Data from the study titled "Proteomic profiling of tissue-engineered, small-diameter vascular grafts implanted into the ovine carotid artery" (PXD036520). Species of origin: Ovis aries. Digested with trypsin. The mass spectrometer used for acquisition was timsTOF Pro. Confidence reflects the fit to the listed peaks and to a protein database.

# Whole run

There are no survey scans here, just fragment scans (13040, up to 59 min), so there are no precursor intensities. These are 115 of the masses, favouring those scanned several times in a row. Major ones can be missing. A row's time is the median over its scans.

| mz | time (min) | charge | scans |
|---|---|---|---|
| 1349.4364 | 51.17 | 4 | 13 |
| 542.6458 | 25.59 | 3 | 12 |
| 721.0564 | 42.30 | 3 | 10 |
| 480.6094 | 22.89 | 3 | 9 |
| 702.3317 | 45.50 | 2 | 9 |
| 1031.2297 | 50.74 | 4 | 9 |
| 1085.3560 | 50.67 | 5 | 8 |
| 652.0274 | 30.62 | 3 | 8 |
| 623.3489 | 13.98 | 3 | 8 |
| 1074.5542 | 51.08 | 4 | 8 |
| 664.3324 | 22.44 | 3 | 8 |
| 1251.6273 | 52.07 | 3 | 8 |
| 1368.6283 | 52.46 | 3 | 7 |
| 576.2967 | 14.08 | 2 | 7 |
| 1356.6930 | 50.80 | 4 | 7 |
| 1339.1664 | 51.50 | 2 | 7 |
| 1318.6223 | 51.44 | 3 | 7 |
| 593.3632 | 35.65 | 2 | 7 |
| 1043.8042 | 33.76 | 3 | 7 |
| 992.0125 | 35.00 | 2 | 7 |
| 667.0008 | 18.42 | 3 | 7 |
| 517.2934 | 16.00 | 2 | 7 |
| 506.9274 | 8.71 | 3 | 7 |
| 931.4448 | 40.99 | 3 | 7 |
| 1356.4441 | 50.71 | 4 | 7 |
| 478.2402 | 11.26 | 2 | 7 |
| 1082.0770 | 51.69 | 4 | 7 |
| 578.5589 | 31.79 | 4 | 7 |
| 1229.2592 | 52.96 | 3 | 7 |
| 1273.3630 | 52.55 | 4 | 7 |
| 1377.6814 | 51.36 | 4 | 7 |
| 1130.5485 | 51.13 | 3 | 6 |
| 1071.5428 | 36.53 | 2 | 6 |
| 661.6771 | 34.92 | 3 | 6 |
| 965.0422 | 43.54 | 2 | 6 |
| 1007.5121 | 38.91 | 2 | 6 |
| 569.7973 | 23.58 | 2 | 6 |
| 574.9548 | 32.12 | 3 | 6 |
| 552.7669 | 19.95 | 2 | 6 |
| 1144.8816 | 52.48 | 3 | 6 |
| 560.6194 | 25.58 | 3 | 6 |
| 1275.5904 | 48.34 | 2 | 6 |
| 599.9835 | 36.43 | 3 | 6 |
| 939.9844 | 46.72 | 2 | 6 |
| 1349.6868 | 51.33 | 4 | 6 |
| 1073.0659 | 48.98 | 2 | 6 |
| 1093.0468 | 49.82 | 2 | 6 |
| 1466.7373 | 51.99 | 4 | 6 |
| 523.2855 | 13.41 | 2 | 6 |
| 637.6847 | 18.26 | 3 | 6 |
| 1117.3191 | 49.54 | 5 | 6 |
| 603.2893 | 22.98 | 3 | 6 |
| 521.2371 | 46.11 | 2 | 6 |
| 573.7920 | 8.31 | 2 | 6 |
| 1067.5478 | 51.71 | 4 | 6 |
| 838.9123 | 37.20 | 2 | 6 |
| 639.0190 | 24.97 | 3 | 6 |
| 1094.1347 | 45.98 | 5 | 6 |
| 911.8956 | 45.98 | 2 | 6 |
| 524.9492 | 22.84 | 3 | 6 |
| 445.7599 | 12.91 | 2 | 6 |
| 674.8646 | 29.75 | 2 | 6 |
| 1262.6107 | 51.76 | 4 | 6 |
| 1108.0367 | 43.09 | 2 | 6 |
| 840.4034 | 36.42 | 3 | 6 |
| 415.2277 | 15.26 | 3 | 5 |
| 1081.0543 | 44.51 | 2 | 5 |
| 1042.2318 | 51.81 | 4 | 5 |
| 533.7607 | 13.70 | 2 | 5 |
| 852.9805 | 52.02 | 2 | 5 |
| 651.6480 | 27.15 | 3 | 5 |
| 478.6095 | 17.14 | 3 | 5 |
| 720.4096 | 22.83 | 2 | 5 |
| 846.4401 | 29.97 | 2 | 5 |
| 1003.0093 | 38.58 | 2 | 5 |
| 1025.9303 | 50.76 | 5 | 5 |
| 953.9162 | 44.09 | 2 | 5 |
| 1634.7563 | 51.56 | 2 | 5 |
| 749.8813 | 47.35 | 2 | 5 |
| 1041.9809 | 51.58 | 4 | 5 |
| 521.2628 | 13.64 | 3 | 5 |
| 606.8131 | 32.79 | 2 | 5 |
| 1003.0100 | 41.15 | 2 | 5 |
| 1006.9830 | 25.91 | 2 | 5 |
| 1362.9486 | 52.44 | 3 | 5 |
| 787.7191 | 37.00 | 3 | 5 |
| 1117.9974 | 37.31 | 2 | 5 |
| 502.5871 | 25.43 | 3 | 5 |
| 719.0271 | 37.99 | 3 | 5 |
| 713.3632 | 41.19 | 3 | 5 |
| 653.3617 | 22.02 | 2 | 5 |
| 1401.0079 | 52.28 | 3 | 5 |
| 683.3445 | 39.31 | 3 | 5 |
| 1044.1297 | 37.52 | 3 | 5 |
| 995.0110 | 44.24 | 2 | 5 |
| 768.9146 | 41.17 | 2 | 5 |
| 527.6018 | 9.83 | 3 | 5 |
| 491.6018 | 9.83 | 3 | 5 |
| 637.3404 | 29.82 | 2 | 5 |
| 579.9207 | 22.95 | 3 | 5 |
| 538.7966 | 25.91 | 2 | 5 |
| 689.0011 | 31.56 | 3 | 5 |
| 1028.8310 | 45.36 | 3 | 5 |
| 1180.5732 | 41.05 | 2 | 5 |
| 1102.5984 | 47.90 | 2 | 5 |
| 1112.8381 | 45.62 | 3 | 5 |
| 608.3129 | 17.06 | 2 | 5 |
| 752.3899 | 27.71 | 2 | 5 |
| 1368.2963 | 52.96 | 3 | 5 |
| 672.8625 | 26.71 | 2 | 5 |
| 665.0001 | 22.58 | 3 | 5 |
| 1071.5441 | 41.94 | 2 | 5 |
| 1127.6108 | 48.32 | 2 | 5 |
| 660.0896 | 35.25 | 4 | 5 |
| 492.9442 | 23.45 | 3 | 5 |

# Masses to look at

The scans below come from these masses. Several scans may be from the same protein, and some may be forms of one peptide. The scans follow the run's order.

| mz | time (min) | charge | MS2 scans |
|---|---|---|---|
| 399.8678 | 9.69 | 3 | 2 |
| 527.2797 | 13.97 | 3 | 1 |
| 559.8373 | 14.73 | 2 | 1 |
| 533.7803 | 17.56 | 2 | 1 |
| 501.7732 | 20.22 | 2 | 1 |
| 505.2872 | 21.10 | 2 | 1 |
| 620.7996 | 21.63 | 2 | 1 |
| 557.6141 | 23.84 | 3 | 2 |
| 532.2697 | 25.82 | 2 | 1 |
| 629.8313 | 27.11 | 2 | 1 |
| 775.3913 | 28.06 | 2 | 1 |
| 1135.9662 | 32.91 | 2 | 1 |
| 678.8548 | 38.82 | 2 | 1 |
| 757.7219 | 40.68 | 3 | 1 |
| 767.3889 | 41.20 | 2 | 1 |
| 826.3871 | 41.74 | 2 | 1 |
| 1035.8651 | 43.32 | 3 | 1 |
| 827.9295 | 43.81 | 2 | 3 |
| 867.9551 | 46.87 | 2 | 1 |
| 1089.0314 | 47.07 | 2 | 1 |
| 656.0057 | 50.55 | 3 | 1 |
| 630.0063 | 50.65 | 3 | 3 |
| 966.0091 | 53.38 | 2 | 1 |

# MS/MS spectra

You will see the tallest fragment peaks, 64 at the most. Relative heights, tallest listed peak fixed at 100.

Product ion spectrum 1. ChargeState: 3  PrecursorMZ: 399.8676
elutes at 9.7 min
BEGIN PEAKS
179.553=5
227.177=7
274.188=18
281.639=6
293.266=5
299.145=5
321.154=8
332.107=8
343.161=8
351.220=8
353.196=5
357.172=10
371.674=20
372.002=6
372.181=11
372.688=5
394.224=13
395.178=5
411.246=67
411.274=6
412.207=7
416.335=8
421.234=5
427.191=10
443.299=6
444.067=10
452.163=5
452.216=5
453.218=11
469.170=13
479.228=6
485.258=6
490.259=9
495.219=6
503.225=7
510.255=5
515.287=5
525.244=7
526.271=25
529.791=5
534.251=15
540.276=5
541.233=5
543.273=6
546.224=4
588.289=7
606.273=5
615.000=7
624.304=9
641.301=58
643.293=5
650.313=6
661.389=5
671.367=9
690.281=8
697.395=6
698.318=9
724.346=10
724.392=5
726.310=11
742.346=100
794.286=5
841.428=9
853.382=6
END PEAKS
Peak labels: 274.188 [y2 +VR], 411.246 [y3 +H], 526.271 [y4 +D], 641.301 [y5 +D], 321.154 [y5²⁺], 742.346 [y6 +T], 371.674 [y6²⁺], 841.428 [y7 +V], 357.172 [b3 +LQD], 394.224 [y3-NH3], 724.346 [y6-H2O], 412.207 [y7-H2O²⁺], 534.251 [y9-NH3²⁺], 540.276 [b5-NH3], 332.107 [internal-TDD], 343.161 [internal-QDV], 469.170 [internal-TDDH]
Candidates:
  LQDVTDDHVR, confident
From: Flavin reductase (NADPH) (JEQ12_005320, A0A836CX33)

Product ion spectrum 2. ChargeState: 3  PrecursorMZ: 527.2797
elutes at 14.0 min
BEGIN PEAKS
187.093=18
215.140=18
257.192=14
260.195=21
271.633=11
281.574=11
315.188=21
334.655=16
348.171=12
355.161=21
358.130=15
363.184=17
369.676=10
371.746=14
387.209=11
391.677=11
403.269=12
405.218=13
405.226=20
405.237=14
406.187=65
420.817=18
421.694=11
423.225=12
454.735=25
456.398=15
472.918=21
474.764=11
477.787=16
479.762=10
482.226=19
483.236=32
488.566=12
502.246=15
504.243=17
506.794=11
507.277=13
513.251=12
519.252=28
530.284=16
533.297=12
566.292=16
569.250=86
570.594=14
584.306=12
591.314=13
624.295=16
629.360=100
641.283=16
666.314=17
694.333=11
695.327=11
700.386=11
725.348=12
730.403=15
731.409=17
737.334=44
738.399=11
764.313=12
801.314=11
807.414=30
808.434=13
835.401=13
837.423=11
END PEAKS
Peak labels: 403.269 [y3 +QKK], 629.360 [y5 +PE], 315.188 [y5²⁺], 730.403 [y6 +T], 406.187 [b3 +(carb)-PHQ], 569.250 [b4 +Y], 666.314 [b5 +P], 737.334 [b6 +A], 355.161 [internal-PEQ]
Candidates:
  (carb)-PHQYPALTPEQKK, probable
From: Fructose-bisphosphate aldolase (JEQ12_012484, A0A835ZJZ2)

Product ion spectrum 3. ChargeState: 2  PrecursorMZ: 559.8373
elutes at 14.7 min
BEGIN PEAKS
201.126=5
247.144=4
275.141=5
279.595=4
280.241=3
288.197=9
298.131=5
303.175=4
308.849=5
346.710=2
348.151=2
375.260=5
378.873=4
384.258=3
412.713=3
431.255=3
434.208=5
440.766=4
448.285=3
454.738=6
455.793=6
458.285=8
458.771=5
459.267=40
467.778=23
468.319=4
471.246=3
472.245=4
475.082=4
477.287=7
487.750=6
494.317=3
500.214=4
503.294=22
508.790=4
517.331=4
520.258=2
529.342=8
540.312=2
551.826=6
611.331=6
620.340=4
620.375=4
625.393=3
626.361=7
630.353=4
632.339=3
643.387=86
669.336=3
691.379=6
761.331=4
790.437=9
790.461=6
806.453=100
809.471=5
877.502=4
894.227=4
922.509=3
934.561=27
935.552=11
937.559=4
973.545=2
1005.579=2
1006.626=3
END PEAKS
Peak labels: 288.197 [y2 +LR], 529.342 [y4 +QI], 643.387 [y5 +N], 806.453 [y6 +Y], 934.561 [y7 +K], 467.778 [y7²⁺], 1005.579 [y8 +A], 503.294 [y8²⁺], 384.258 [y3-NH3], 626.361 [y5-NH3], 458.285 [b4-H2O], 459.267 [b4-NH3]
Candidates:
  LAKYNQILR, confident
From: phosphopyruvate hydratase (JEQ12_003735, A0A836A8M8)

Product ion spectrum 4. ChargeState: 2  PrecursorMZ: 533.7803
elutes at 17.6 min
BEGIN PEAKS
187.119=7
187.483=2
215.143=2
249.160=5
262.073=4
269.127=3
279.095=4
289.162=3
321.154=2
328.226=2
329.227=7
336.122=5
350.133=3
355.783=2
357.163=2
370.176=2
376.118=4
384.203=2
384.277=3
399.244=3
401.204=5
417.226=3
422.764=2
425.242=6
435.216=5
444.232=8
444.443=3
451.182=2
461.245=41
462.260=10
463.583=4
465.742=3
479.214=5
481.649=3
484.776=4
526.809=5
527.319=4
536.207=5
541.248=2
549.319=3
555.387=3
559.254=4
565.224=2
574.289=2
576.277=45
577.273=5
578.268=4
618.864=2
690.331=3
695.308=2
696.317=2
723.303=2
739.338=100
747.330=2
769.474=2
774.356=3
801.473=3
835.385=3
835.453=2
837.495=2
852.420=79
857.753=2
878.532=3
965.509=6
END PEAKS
Peak labels: 739.338 [y6], 370.176 [y6²⁺], 852.420 [y7 +L], 965.509 [y8 +I], 215.143 [b2 +TI], 328.226 [b3 +L], 835.385 [y7-NH3]
Candidates:
  TILQSGYER, possible
From: Stimulated by retinoic acid gene 6 protein-like (JEQ12_009010, A0A836AJ01), if the peptide is right

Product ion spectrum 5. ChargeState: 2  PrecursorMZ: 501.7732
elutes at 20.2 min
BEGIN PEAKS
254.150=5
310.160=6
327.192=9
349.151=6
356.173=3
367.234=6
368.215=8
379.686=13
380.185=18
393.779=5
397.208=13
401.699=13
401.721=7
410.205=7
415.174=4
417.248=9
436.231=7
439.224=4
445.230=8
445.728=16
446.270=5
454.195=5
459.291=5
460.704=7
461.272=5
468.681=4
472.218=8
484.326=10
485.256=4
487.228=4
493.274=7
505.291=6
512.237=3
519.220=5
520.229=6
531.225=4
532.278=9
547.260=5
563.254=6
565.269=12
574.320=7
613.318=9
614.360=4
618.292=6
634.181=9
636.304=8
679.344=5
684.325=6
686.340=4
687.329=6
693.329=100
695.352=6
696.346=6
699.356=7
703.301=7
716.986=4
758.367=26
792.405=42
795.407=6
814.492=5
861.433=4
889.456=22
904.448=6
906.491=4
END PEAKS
Peak labels: 436.231 [y3 +NFR], 565.269 [y4 +E], 636.304 [y5 +A], 693.329 [y6 +G], 792.405 [y7 +V], 889.456 [y8 +P], 445.230 [y8²⁺], 367.234 [b4], 547.260 [y4-H2O], 618.292 [y5-H2O], 254.150 [internal-PVG]
Candidates:
  LPVGAENFR, confident
From: phosphopyruvate hydratase (JEQ12_003735, A0A836A8M8)

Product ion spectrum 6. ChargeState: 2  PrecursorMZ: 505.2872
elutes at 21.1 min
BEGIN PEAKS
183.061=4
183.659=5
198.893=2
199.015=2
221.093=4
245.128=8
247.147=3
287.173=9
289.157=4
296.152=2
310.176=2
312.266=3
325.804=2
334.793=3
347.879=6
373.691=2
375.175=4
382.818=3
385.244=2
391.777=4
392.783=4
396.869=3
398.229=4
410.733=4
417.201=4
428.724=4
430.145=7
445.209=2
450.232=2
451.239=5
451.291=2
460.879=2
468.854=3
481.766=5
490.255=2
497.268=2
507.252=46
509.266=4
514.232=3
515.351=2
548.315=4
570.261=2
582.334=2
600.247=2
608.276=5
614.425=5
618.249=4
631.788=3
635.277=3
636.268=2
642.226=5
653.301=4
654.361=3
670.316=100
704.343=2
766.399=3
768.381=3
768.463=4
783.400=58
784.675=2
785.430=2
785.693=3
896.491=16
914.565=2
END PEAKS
Peak labels: 450.232 [y4], 507.252 [y5 +G], 670.316 [y6 +Y], 783.400 [y7 +I], 896.491 [y8 +L], 312.266 [a3], 221.093 [internal-YG]
Candidates:
  LLIYGTSSR, confident
From: a variant or close relative of Ig-like domain-containing protein (JEQ12_007500, A0A835ZZR0)

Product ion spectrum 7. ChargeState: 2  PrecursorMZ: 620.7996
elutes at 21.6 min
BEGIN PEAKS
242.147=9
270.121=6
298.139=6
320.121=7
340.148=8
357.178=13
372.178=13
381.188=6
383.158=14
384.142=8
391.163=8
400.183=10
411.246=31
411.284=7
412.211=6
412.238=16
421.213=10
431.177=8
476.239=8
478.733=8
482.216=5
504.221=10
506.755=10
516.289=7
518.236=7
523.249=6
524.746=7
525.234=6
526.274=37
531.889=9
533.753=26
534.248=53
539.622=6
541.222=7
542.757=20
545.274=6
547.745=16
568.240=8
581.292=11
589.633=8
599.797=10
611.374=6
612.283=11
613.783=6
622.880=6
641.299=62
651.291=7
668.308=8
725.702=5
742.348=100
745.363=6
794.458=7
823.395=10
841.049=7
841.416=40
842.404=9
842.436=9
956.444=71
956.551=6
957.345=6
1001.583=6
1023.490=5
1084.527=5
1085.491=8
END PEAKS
Relative to scan 1, this peptide measures about 43.00 Da heavier. Shared peaks include scan 1's y3, y4, y5, y6 and y7. Moved by the same mass: scan 1's b3 to 400.183.
Peak labels: 411.246 [y3 +HVR], 526.274 [y4 +D], 641.299 [y5 +D], 742.348 [y6 +T], 841.416 [y7 +V], 421.213 [y7²⁺], 956.444 [y8 +D], 478.733 [y8²⁺], 542.757 [y9²⁺ +Q], 400.183 [b3 +(carb)-LQD], 412.211 [y7-H2O²⁺], 534.248 [y9-NH3²⁺], 383.158 [b3-NH3], 524.746 [b9-H2O²⁺], 525.234 [b9-NH3²⁺], 612.283 [prec-NH3²⁺], 431.177 [internal-DVTD]
Candidates:
  (carb)-LQDVTDDHVR, probable
From: Flavin reductase (NADPH) (JEQ12_005320, A0A836CX33)

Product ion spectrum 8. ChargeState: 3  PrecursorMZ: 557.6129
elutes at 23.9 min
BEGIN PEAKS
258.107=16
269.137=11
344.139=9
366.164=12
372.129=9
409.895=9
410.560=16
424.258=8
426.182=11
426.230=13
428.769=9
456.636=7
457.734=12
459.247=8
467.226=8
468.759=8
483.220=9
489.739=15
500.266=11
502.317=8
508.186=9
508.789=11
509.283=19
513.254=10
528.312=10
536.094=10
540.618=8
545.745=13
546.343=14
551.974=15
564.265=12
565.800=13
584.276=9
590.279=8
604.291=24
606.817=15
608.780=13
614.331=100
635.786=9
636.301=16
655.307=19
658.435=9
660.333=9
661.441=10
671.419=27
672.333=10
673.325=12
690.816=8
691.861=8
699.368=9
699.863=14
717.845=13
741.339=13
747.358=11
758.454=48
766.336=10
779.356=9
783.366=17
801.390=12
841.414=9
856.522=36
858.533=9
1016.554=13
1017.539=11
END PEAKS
Peak labels: 658.435 [y5], 856.522 [y7 +PT], 428.769 [y7²⁺], 1016.554 [y8 +C(cam)], 508.789 [y8²⁺], 565.800 [y9²⁺ +N], 614.331 [y10²⁺ +P], 258.107 [b2 +EQ], 528.312 [y4-NH3], 500.266 [y8-NH3²⁺], 426.182 [b3-H2O]
Candidates:
  EQWPNC(cam)PTIKEIR, confident
From: Cathepsin B (CTSB, P83205)

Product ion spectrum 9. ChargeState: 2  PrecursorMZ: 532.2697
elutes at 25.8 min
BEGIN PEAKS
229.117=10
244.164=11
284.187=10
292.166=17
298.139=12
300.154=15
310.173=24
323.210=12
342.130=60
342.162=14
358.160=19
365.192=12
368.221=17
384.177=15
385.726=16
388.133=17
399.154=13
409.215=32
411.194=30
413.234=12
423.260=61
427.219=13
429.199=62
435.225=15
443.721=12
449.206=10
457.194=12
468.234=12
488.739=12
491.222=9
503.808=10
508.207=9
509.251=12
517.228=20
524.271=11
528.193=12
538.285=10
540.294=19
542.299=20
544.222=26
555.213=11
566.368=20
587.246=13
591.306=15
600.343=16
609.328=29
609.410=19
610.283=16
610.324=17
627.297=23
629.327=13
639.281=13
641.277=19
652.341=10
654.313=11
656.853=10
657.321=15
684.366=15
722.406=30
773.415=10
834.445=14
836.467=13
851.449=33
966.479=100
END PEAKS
Peak labels: 310.173 [y2 +YK], 423.260 [y3 +L], 538.285 [y4 +D], 609.328 [y5 +A], 722.406 [y6 +L], 851.449 [y7 +E], 966.479 [y8 +D], 342.130 [b3 +PDE], 641.277 [b6 +LAD], 292.166 [y2-H2O], 591.306 [y5-H2O], 300.154 [internal-LAD], 358.160 [internal-DEL], 429.199 [internal-DELA]
Candidates:
  PDELADLYK, confident
From: phosphopyruvate hydratase (JEQ12_003735, A0A836A8M8)

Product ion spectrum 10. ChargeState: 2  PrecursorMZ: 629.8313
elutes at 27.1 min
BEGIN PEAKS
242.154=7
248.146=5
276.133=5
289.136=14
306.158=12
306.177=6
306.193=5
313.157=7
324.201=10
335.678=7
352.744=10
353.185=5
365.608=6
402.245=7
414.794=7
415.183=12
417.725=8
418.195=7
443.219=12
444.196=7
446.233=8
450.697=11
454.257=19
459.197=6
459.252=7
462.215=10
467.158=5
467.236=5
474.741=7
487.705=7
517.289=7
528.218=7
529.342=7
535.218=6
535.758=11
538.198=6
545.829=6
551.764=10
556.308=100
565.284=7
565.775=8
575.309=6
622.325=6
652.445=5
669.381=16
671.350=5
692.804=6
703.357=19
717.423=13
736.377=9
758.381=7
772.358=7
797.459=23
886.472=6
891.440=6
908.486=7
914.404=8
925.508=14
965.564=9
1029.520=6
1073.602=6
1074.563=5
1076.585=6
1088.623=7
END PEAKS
Peak labels: 459.252 [y5], 556.308 [y6 +P], 669.381 [y7 +L], 797.459 [y8 +Q], 925.508 [y9 +Q], 462.215 [b3 +WFQ], 703.357 [b5 +QL], 908.486 [y9-NH3], 454.257 [y9-H2O²⁺], 444.196 [b3-H2O], 306.158 [a2]
Candidates:
  WFQQLPGSAPK, confident
From: a variant or close relative of Ig-like domain-containing protein (JEQ12_007500, A0A835ZZR0)

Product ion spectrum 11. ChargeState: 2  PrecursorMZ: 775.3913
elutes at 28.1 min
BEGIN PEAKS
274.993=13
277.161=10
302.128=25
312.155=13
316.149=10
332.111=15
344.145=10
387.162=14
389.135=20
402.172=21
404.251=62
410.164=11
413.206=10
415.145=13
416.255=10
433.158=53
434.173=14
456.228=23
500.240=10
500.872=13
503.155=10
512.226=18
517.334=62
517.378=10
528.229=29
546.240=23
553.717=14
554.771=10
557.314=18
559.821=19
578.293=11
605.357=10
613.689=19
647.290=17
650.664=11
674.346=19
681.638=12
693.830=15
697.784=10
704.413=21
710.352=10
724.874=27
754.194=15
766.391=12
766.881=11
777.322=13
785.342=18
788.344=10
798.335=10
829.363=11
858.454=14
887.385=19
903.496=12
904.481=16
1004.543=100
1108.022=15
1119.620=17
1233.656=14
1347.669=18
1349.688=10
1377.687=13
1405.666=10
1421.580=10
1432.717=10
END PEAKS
Peak labels: 404.251 [y3 +KEK], 517.334 [y4 +L], 903.496 [y7 +EAW], 1004.543 [y8 +T], 1347.669 [y11 +DDL], 674.346 [y11²⁺], 724.874 [y12²⁺ +T], 433.158 [b4], 546.240 [b5 +L], 647.290 [b6 +T], 415.145 [b4-H2O], 528.229 [b5-H2O], 829.363 [b8-H2O], 693.830 [b12-NH3²⁺], 766.391 [prec-H2O²⁺], 766.881 [prec-NH3²⁺], 332.111 [internal-TDD], 344.145 [internal-DDL]
Candidates:
  TTDDLTEAWLKEK, confident
From: Glia maturation factor gamma (GMFG, A0AC11DA58)

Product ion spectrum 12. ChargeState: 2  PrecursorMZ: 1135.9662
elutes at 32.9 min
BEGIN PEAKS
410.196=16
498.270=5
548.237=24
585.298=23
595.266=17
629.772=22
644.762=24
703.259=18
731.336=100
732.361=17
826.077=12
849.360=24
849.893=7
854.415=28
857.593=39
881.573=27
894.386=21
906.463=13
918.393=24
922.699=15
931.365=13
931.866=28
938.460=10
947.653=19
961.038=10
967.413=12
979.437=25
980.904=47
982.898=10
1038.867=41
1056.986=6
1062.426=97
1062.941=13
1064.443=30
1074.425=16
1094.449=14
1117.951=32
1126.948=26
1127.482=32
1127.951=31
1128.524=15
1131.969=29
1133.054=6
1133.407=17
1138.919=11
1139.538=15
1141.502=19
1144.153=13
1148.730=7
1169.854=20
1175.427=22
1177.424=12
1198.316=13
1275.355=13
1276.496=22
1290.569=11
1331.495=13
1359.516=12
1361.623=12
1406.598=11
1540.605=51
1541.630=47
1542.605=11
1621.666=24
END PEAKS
Peak labels: 410.196 [y3 +VYE], 731.336 [y6 +PSH], 894.386 [y7 +Y], 1290.569 [y11], 849.360 [y14²⁺ +EYD], 1064.443 [y18²⁺], 703.259 [b6], 1175.427 [b10], 1276.496 [b11 +T], 1540.605 [b13 +TY], 931.365 [b16²⁺ +PSH], 980.904 [b17²⁺ +V], 1062.426 [b18²⁺ +Y], 1359.516 [b12-H2O], 1126.948 [prec-H2O²⁺], 931.866 [b16²⁺ M+1]
Candidates:
  C(pyrocam)LTTDEYDGHTTYPSHVYE, probable
From: Flavin reductase (NADPH) (JEQ12_005320, A0A836CX33)

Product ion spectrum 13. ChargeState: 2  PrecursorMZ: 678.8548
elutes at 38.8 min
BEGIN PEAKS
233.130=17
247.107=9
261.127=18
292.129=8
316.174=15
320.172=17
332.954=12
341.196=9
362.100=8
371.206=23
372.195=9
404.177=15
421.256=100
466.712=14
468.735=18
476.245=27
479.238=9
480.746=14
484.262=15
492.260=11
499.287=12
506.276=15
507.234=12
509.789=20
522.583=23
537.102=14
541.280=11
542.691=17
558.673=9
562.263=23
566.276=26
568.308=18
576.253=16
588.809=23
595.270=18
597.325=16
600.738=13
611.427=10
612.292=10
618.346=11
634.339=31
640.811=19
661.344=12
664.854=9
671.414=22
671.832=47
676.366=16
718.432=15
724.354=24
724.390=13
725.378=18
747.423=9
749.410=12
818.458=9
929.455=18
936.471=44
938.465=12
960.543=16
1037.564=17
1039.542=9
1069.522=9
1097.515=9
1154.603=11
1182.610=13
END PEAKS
Peak labels: 421.256 [y3 +VFR], 1037.564 [y9], 597.325 [y10²⁺ +R], 320.172 [b2 +YR], 724.390 [b6], 936.471 [b8 +PD], 468.735 [b8²⁺], 1182.610 [b10 +VF], 588.809 [y10-NH3²⁺], 507.234 [b4-NH3], 1154.603 [a10], 292.129 [internal-GFS]
Candidates:
  YRGFSIPDVFR, probable
From: Chloride intracellular channel protein (JEQ12_010493, A0A6P3ENU0)

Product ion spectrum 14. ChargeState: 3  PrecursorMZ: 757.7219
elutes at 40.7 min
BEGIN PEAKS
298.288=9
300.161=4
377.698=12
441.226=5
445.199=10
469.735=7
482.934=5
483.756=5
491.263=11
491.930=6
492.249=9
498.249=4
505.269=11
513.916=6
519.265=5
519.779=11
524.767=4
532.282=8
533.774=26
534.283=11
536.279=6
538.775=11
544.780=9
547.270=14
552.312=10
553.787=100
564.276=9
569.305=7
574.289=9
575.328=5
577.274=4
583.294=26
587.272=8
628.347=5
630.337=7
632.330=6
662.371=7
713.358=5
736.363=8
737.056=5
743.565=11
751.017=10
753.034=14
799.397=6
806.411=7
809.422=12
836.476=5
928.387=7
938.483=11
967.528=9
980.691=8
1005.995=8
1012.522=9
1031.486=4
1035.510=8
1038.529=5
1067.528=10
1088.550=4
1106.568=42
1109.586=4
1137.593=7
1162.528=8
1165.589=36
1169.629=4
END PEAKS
Peak labels: 575.328 [y4], 662.371 [y5 +S], 1106.568 [y9], 553.787 [y9²⁺], 809.422 [b9], 938.483 [b10 +E], 469.735 [b10²⁺], 533.774 [b12²⁺ +AG], 1165.589 [b13 +V], 583.294 [b13²⁺], 1088.550 [y9-H2O], 544.780 [y9-H2O²⁺], 564.276 [b7-H2O], 524.767 [b12-H2O²⁺], 574.289 [b13-H2O²⁺]
Candidates:
  AGGPGLERAEAGVPAEFSIWTR, probable
From: Calponin-homology (CH) domain-containing protein (JEQ12_020190, A0A6P7DLX7)

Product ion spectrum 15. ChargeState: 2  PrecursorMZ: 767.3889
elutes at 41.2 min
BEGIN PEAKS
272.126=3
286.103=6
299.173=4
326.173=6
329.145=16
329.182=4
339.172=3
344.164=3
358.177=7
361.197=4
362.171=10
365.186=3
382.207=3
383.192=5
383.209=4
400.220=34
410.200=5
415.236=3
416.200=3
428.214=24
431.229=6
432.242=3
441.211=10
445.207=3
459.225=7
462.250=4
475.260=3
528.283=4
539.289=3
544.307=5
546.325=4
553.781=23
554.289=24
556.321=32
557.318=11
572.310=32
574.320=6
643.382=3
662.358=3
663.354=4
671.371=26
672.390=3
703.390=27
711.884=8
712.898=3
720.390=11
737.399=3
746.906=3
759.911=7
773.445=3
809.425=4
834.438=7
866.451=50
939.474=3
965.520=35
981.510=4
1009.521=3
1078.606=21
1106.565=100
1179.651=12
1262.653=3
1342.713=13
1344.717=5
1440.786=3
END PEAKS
Compared with scan 14, the neutral mass is about 737.38 Da lighter. The peaks in common include that scan's y5, y9 and y9²⁺. Shifted by that mass: that scan's b13 to 428.214 (b5 here).
Peak labels: 462.250 [y3 +WTR], 662.358 [y5 +SI], 809.425 [y6 +F], 1009.521 [y8 +AE], 1106.565 [y9 +P], 553.781 [y9²⁺], 1262.653 [y11 +GV], 272.126 [b3 +AEA], 329.145 [b4 +G], 428.214 [b5 +V], 557.318 [y4-H2O], 410.200 [b5-H2O], 400.220 [a5], 445.207 [internal-PAEF]
Candidates:
  AEAGVPAEFSIWTR, confident
From: Calponin-homology (CH) domain-containing protein (JEQ12_020190, A0A6P7DLX7)

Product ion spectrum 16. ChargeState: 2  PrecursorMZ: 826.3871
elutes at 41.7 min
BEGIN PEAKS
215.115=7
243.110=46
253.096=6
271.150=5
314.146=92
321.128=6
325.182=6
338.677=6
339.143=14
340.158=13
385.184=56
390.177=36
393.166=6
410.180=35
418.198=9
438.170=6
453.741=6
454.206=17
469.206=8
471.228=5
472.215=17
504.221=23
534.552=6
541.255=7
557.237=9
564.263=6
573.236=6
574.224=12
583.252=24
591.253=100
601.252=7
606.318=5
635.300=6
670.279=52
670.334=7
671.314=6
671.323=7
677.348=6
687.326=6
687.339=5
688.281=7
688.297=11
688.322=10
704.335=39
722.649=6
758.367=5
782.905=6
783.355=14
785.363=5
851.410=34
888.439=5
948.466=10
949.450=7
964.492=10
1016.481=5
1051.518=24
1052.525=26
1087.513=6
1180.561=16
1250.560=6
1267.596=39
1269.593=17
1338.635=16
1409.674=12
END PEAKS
Peak labels: 390.177 [y3 +HAY], 504.221 [y4 +N], 591.253 [y5 +S], 704.335 [y6 +I], 851.410 [y7 +F], 964.492 [y8 +L], 1051.518 [y9 +S], 1180.561 [y10 +E], 1267.596 [y11 +S], 1338.635 [y12 +A], 1409.674 [y13 +A], 243.110 [b3 +(carb)-AGA], 314.146 [b4 +A], 385.184 [b5 +A], 472.215 [b6 +S], 601.252 [b7 +E], 688.297 [b8 +S], 573.236 [y5-H2O], 574.224 [y5-NH3], 1250.560 [y11-NH3], 454.206 [b6-H2O], 583.252 [b7-H2O], 670.279 [b8-H2O], 783.355 [b9-H2O], 215.115 [a3], 321.128 [internal-SNH-H2O], 339.143 [internal-SNH], 410.180 [internal-SNHA], 1052.525 [y9 M+1]
Candidates:
  (carb)-AGAAASESLFISNHAY, probable
From: Fructose-bisphosphate aldolase (JEQ12_012484, A0A835ZJZ2)

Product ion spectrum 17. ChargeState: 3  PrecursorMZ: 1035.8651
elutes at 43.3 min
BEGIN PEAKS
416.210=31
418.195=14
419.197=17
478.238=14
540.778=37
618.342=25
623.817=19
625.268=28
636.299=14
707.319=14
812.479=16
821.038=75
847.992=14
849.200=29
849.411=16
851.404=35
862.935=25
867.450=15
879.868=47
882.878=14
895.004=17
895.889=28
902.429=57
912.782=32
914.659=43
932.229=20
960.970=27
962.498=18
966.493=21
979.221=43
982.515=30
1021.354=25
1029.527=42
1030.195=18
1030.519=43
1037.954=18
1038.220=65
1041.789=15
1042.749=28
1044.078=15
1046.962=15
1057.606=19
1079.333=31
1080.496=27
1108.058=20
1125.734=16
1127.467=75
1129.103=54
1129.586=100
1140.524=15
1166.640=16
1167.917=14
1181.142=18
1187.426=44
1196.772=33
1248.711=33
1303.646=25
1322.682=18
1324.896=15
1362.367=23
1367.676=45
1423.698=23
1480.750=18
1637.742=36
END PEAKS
Peak labels: 812.479 [y14²⁺], 847.992 [y15²⁺ +A], 1129.103 [y21²⁺], 962.498 [y27³⁺], 636.299 [b6], 849.411 [b8 +NV], 1423.698 [b27²⁺], 416.210 [b8-H2O²⁺], 1030.195 [prec-NH3³⁺]
Candidates:
  YGKDATNVGDEGGFAPNILENKEALELLK, possible
From: phosphopyruvate hydratase (JEQ12_003735, A0A836A8M8), if the peptide is right

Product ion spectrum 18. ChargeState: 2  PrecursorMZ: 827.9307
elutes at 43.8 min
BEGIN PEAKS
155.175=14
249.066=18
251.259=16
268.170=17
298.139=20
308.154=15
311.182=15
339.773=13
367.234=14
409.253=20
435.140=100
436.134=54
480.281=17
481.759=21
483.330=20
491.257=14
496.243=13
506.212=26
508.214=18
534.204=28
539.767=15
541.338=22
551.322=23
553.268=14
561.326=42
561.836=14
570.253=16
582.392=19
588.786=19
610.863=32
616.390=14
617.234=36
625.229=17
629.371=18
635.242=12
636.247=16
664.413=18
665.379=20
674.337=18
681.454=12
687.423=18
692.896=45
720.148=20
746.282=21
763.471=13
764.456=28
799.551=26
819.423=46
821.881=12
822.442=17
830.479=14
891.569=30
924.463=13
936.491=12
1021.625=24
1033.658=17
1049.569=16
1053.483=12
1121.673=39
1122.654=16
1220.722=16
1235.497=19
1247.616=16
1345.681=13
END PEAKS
Peak labels: 480.281 [y4], 551.322 [y5 +A], 664.413 [y6 +L], 763.471 [y7 +V], 891.569 [y8 +K], 1121.673 [y10 +TE], 561.326 [y10²⁺], 1220.722 [y11 +V], 610.863 [y11²⁺], 435.140 [b3 +C(cam)Q(-nh3)Y], 534.204 [b4 +V], 635.242 [b5 +T], 1345.681 [b12], 617.234 [b5-H2O], 746.282 [b6-H2O], 819.423 [prec-NH3²⁺]
Candidates:
  C(cam)Q(-nh3)YVTEKVLAAVYK, likely
From: Fructose-bisphosphate aldolase (JEQ12_012484, A0A835ZJZ2), if the peptide is right

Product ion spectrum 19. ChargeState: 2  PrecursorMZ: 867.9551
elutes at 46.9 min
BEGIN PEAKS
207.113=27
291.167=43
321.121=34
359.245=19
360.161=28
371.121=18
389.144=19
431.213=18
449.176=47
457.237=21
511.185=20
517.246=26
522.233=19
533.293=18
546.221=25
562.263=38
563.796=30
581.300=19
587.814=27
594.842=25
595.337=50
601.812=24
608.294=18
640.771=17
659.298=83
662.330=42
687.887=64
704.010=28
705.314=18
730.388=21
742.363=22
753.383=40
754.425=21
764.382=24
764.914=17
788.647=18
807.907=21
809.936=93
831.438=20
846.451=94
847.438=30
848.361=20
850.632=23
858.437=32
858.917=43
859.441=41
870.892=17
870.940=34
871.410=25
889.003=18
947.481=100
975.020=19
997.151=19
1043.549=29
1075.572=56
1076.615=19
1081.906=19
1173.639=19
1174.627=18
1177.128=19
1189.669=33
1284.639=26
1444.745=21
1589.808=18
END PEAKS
Peak labels: 291.167 [y3 +GSK], 533.293 [y5 +EL], 662.330 [y6 +E], 1173.639 [y10], 764.914 [y13²⁺ +NQI], 321.121 [b2 +(carb)-YN], 449.176 [b3 +Q], 562.263 [b4 +I], 831.438 [b6 +LR], 601.812 [b9²⁺ +IEE], 1444.745 [b11 +EL], 1043.549 [y9-NH3], 859.441 [prec-NH3²⁺]
Candidates:
  (carb)-YNQILRIEEELGSK, probable
From: phosphopyruvate hydratase (JEQ12_003735, A0A836A8M8)

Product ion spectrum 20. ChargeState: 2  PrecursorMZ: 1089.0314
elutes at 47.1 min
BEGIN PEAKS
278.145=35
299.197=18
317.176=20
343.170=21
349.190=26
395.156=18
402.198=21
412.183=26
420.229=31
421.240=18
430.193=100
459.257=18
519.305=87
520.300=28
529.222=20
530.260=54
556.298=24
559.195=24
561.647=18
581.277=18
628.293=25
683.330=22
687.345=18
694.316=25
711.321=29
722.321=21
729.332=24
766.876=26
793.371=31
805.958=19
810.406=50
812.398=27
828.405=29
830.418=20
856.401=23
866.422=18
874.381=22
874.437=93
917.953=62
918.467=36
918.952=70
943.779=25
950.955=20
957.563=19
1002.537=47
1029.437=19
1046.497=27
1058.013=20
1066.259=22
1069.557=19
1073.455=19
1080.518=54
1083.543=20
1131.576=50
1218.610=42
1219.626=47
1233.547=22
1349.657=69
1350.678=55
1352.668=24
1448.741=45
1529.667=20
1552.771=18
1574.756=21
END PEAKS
Peak labels: 349.190 [y3 +AMK], 420.229 [y4 +A], 519.305 [y5 +V], 1002.537 [y10], 1131.576 [y11 +E], 1218.610 [y12 +S], 1349.657 [y13 +M], 1448.741 [y14 +V], 874.437 [y17²⁺ +PTT], 917.953 [y18²⁺ +S], 430.193 [b4], 628.293 [b6 +PT], 729.332 [b7 +T], 828.405 [b8 +V], 1046.497 [b10 +MS], 766.876 [y15-NH3²⁺], 412.183 [b4-H2O], 711.321 [b7-H2O], 810.406 [b8-H2O], 1029.437 [b10-NH3], 402.198 [a4], 1080.518 [prec-NH3²⁺]
Candidates:
  NDLSPTTVMSEGAQNIVAAMK, confident
From: Flavin reductase (NADPH) (JEQ12_005320, A0A836CX33)

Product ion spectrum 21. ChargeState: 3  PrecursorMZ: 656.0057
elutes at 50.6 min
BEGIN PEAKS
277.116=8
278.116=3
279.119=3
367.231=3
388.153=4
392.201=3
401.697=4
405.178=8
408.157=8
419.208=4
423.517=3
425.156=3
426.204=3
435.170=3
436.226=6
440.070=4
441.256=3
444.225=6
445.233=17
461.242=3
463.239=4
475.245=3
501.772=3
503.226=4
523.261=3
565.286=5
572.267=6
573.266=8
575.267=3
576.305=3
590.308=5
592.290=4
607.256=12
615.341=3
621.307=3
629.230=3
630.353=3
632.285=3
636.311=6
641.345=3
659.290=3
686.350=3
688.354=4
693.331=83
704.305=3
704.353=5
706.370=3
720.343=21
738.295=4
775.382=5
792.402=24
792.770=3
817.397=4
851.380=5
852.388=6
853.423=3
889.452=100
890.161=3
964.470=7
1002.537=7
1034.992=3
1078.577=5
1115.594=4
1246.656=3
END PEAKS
Compared with scan 5, the neutral mass is about 963.46 Da heavier. Recurring here: that scan's y3, y5, y6, y7, y8 and y8²⁺.
Peak labels: 436.226 [y3 +NFR], 636.311 [y5 +AE], 693.331 [y6 +G], 792.402 [y7 +V], 889.452 [y8 +P], 445.233 [y8²⁺], 1002.537 [y9 +L], 501.772 [y9²⁺], 1246.656 [y11 +MI], 444.225 [b4], 573.266 [b5 +E], 720.343 [b6 +F], 851.380 [b7 +M], 964.470 [b8 +I], 419.208 [y3-NH3], 775.382 [y7-NH3], 688.354 [y12-H2O²⁺], 817.397 [y14-NH3²⁺], 277.116 [internal-EF], 279.119 [internal-FM], 367.231 [internal-LPVG], 392.201 [internal-FMI], 405.178 [internal-QEF], 408.157 [internal-EFM]
Candidates:
  LAMQEFMILPVGAENFR, confident
From: phosphopyruvate hydratase (JEQ12_003735, A0A836A8M8)

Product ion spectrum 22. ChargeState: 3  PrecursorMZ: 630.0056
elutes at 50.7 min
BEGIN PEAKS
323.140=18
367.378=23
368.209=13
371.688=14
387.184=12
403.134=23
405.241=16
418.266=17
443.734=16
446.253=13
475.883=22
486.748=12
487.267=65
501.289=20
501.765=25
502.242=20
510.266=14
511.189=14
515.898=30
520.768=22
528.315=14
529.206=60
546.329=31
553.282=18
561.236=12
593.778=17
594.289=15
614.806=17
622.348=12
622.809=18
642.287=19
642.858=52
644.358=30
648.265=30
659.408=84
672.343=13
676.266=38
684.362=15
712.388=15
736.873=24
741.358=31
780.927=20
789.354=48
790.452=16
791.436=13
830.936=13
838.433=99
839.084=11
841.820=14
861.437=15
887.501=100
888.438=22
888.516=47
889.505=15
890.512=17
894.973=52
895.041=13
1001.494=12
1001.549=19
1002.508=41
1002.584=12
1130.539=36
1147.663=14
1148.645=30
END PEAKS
Peak labels: 418.266 [y4], 546.329 [y5 +Q], 659.408 [y6 +L], 790.452 [y7 +M], 887.501 [y8 +P], 1147.663 [y10 +FL], 642.858 [y11²⁺ +H], 780.927 [y13²⁺ +FE], 838.433 [y14²⁺ +D], 894.973 [y15²⁺ +L], 741.358 [b6], 888.438 [b7 +F], 1001.494 [b8 +L], 528.315 [y5-H2O], 529.206 [internal-DFEH]
Candidates:
  VLDFEHFLPMLQTVAK, confident
From: EF-hand domain-containing protein (JEQ12_014609, A0A836D5G7)

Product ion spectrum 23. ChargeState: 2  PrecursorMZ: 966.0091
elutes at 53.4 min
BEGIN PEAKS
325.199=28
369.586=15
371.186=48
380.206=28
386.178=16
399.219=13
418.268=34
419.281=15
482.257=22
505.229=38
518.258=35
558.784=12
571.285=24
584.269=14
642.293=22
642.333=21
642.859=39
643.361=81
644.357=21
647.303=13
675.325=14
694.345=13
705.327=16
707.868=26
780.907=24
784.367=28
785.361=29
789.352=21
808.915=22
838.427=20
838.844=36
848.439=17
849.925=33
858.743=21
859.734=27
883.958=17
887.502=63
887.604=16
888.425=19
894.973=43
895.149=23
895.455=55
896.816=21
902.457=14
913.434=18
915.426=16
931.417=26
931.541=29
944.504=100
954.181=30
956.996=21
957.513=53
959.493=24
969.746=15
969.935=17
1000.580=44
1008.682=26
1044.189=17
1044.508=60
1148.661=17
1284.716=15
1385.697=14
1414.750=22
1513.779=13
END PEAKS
Relative to scan 22, this peptide measures about 43.01 Da heavier. The peaks in common include that scan's y4, y8, y11²⁺, y14²⁺ and y15²⁺. Shifted by that mass: scan 22's b6 to 784.367, b8 to 1044.508.
Peak labels: 418.268 [y4], 887.502 [y8], 1000.580 [y9 +L], 1284.716 [y11 +HF], 642.859 [y11²⁺], 780.907 [y13²⁺ +FE], 838.427 [y14²⁺ +D], 894.973 [y15²⁺ +L], 371.186 [b3 +(carb)-VLD], 518.258 [b4 +F], 647.303 [b5 +E], 784.367 [b6 +H], 931.417 [b7 +F], 1044.508 [b8 +L], 571.285 [b9²⁺ +P], 1385.697 [b11 +ML], 1513.779 [b12 +Q], 913.434 [b7-H2O], 848.439 [b14-H2O²⁺], 883.958 [b15-H2O²⁺], 956.996 [prec-H2O²⁺], 957.513 [prec-NH3²⁺], 505.229 [internal-LDFE]
Candidates:
  (carb)-VLDFEHFLPMLQTVAK, probable
From: EF-hand domain-containing protein (JEQ12_014609, A0A836D5G7)

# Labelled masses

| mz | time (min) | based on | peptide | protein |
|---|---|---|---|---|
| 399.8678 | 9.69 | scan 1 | LQDVTDDHVR | Flavin reductase (NADPH) (A0A836CX33) |
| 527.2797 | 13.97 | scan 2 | (carb)-PHQYPALTPEQKK | Fructose-bisphosphate aldolase (A0A835ZJZ2) |
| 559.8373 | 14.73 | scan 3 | LAKYNQILR | phosphopyruvate hydratase (A0A836A8M8) |
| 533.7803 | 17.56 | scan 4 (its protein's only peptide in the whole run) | TILQSGYER (uncertain) | Stimulated by retinoic acid gene 6 protein-like (A0A836AJ01), if the peptide is right (rests on one peptide) |
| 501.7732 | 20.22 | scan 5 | LPVGAENFR | phosphopyruvate hydratase (A0A836A8M8) |
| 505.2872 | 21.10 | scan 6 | LLIYGTSSR | a variant or close relative of Ig-like domain-containing protein (A0A835ZZR0) |
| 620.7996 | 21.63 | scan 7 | (carb)-LQDVTDDHVR | Flavin reductase (NADPH) (A0A836CX33) |
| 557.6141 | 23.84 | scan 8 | EQWPNC(cam)PTIKEIR | CTSB |
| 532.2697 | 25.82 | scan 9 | PDELADLYK | phosphopyruvate hydratase (A0A836A8M8) |
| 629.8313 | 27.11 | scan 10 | WFQQLPGSAPK | a variant or close relative of Ig-like domain-containing protein (A0A835ZZR0) |
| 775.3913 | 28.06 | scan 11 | TTDDLTEAWLKEK | GMFG |
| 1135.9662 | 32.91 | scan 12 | C(pyrocam)LTTDEYDGHTTYPSHVYE | Flavin reductase (NADPH) (A0A836CX33) |
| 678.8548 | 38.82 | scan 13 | YRGFSIPDVFR | Chloride intracellular channel protein (A0A6P3ENU0) |
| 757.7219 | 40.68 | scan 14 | AGGPGLERAEAGVPAEFSIWTR | Calponin-homology (CH) domain-containing protein (A0A6P7DLX7) |
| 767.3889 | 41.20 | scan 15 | AEAGVPAEFSIWTR | Calponin-homology (CH) domain-containing protein (A0A6P7DLX7) |
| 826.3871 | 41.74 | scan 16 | (carb)-AGAAASESLFISNHAY | Fructose-bisphosphate aldolase (A0A835ZJZ2) |
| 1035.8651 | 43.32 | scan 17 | YGKDATNVGDEGGFAPNILENKEALELLK (uncertain) | phosphopyruvate hydratase (A0A836A8M8), if the peptide is right |
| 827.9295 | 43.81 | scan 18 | C(cam)Q(-nh3)YVTEKVLAAVYK (uncertain) | Fructose-bisphosphate aldolase (A0A835ZJZ2), if the peptide is right |
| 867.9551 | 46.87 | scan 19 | (carb)-YNQILRIEEELGSK | phosphopyruvate hydratase (A0A836A8M8) |
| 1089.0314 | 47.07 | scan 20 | NDLSPTTVMSEGAQNIVAAMK | Flavin reductase (NADPH) (A0A836CX33) |
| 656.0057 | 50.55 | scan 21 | LAMQEFMILPVGAENFR | phosphopyruvate hydratase (A0A836A8M8) |
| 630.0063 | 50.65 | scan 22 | VLDFEHFLPMLQTVAK | EF-hand domain-containing protein (A0A836D5G7) |
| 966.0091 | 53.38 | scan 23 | (carb)-VLDFEHFLPMLQTVAK | EF-hand domain-containing protein (A0A836D5G7) |

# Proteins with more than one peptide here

- Scans 1, 7, 12 and 20: 3 peptides of Flavin reductase (NADPH) (JEQ12_005320, A0A836CX33). These scans cover residues 79-99, 125-134 and 188-206 of its 206 residues.
- Scans 2 and 16: 2 peptides of Fructose-bisphosphate aldolase (JEQ12_012484, A0A835ZJZ2). These scans cover residues 168-180 and 515-530 of its 530 residues. Scan 18 may belong here too.
- Scans 3, 5, 9, 19 and 21: 5 peptides of phosphopyruvate hydratase (JEQ12_003735, A0A836A8M8). These scans cover residues 180-196, 290-298 and 421-437 of its 451 residues. Scan 17 may belong here too.
- Scans 6 and 10: 2 peptides of Ig-like domain-containing protein (JEQ12_007500, A0A835ZZR0) or of its close relatives.
- Scans 14 and 15: 2 peptides of Calponin-homology (CH) domain-containing protein (JEQ12_020190, A0A6P7DLX7). These scans cover residues 2235-2256 of its 2639 residues.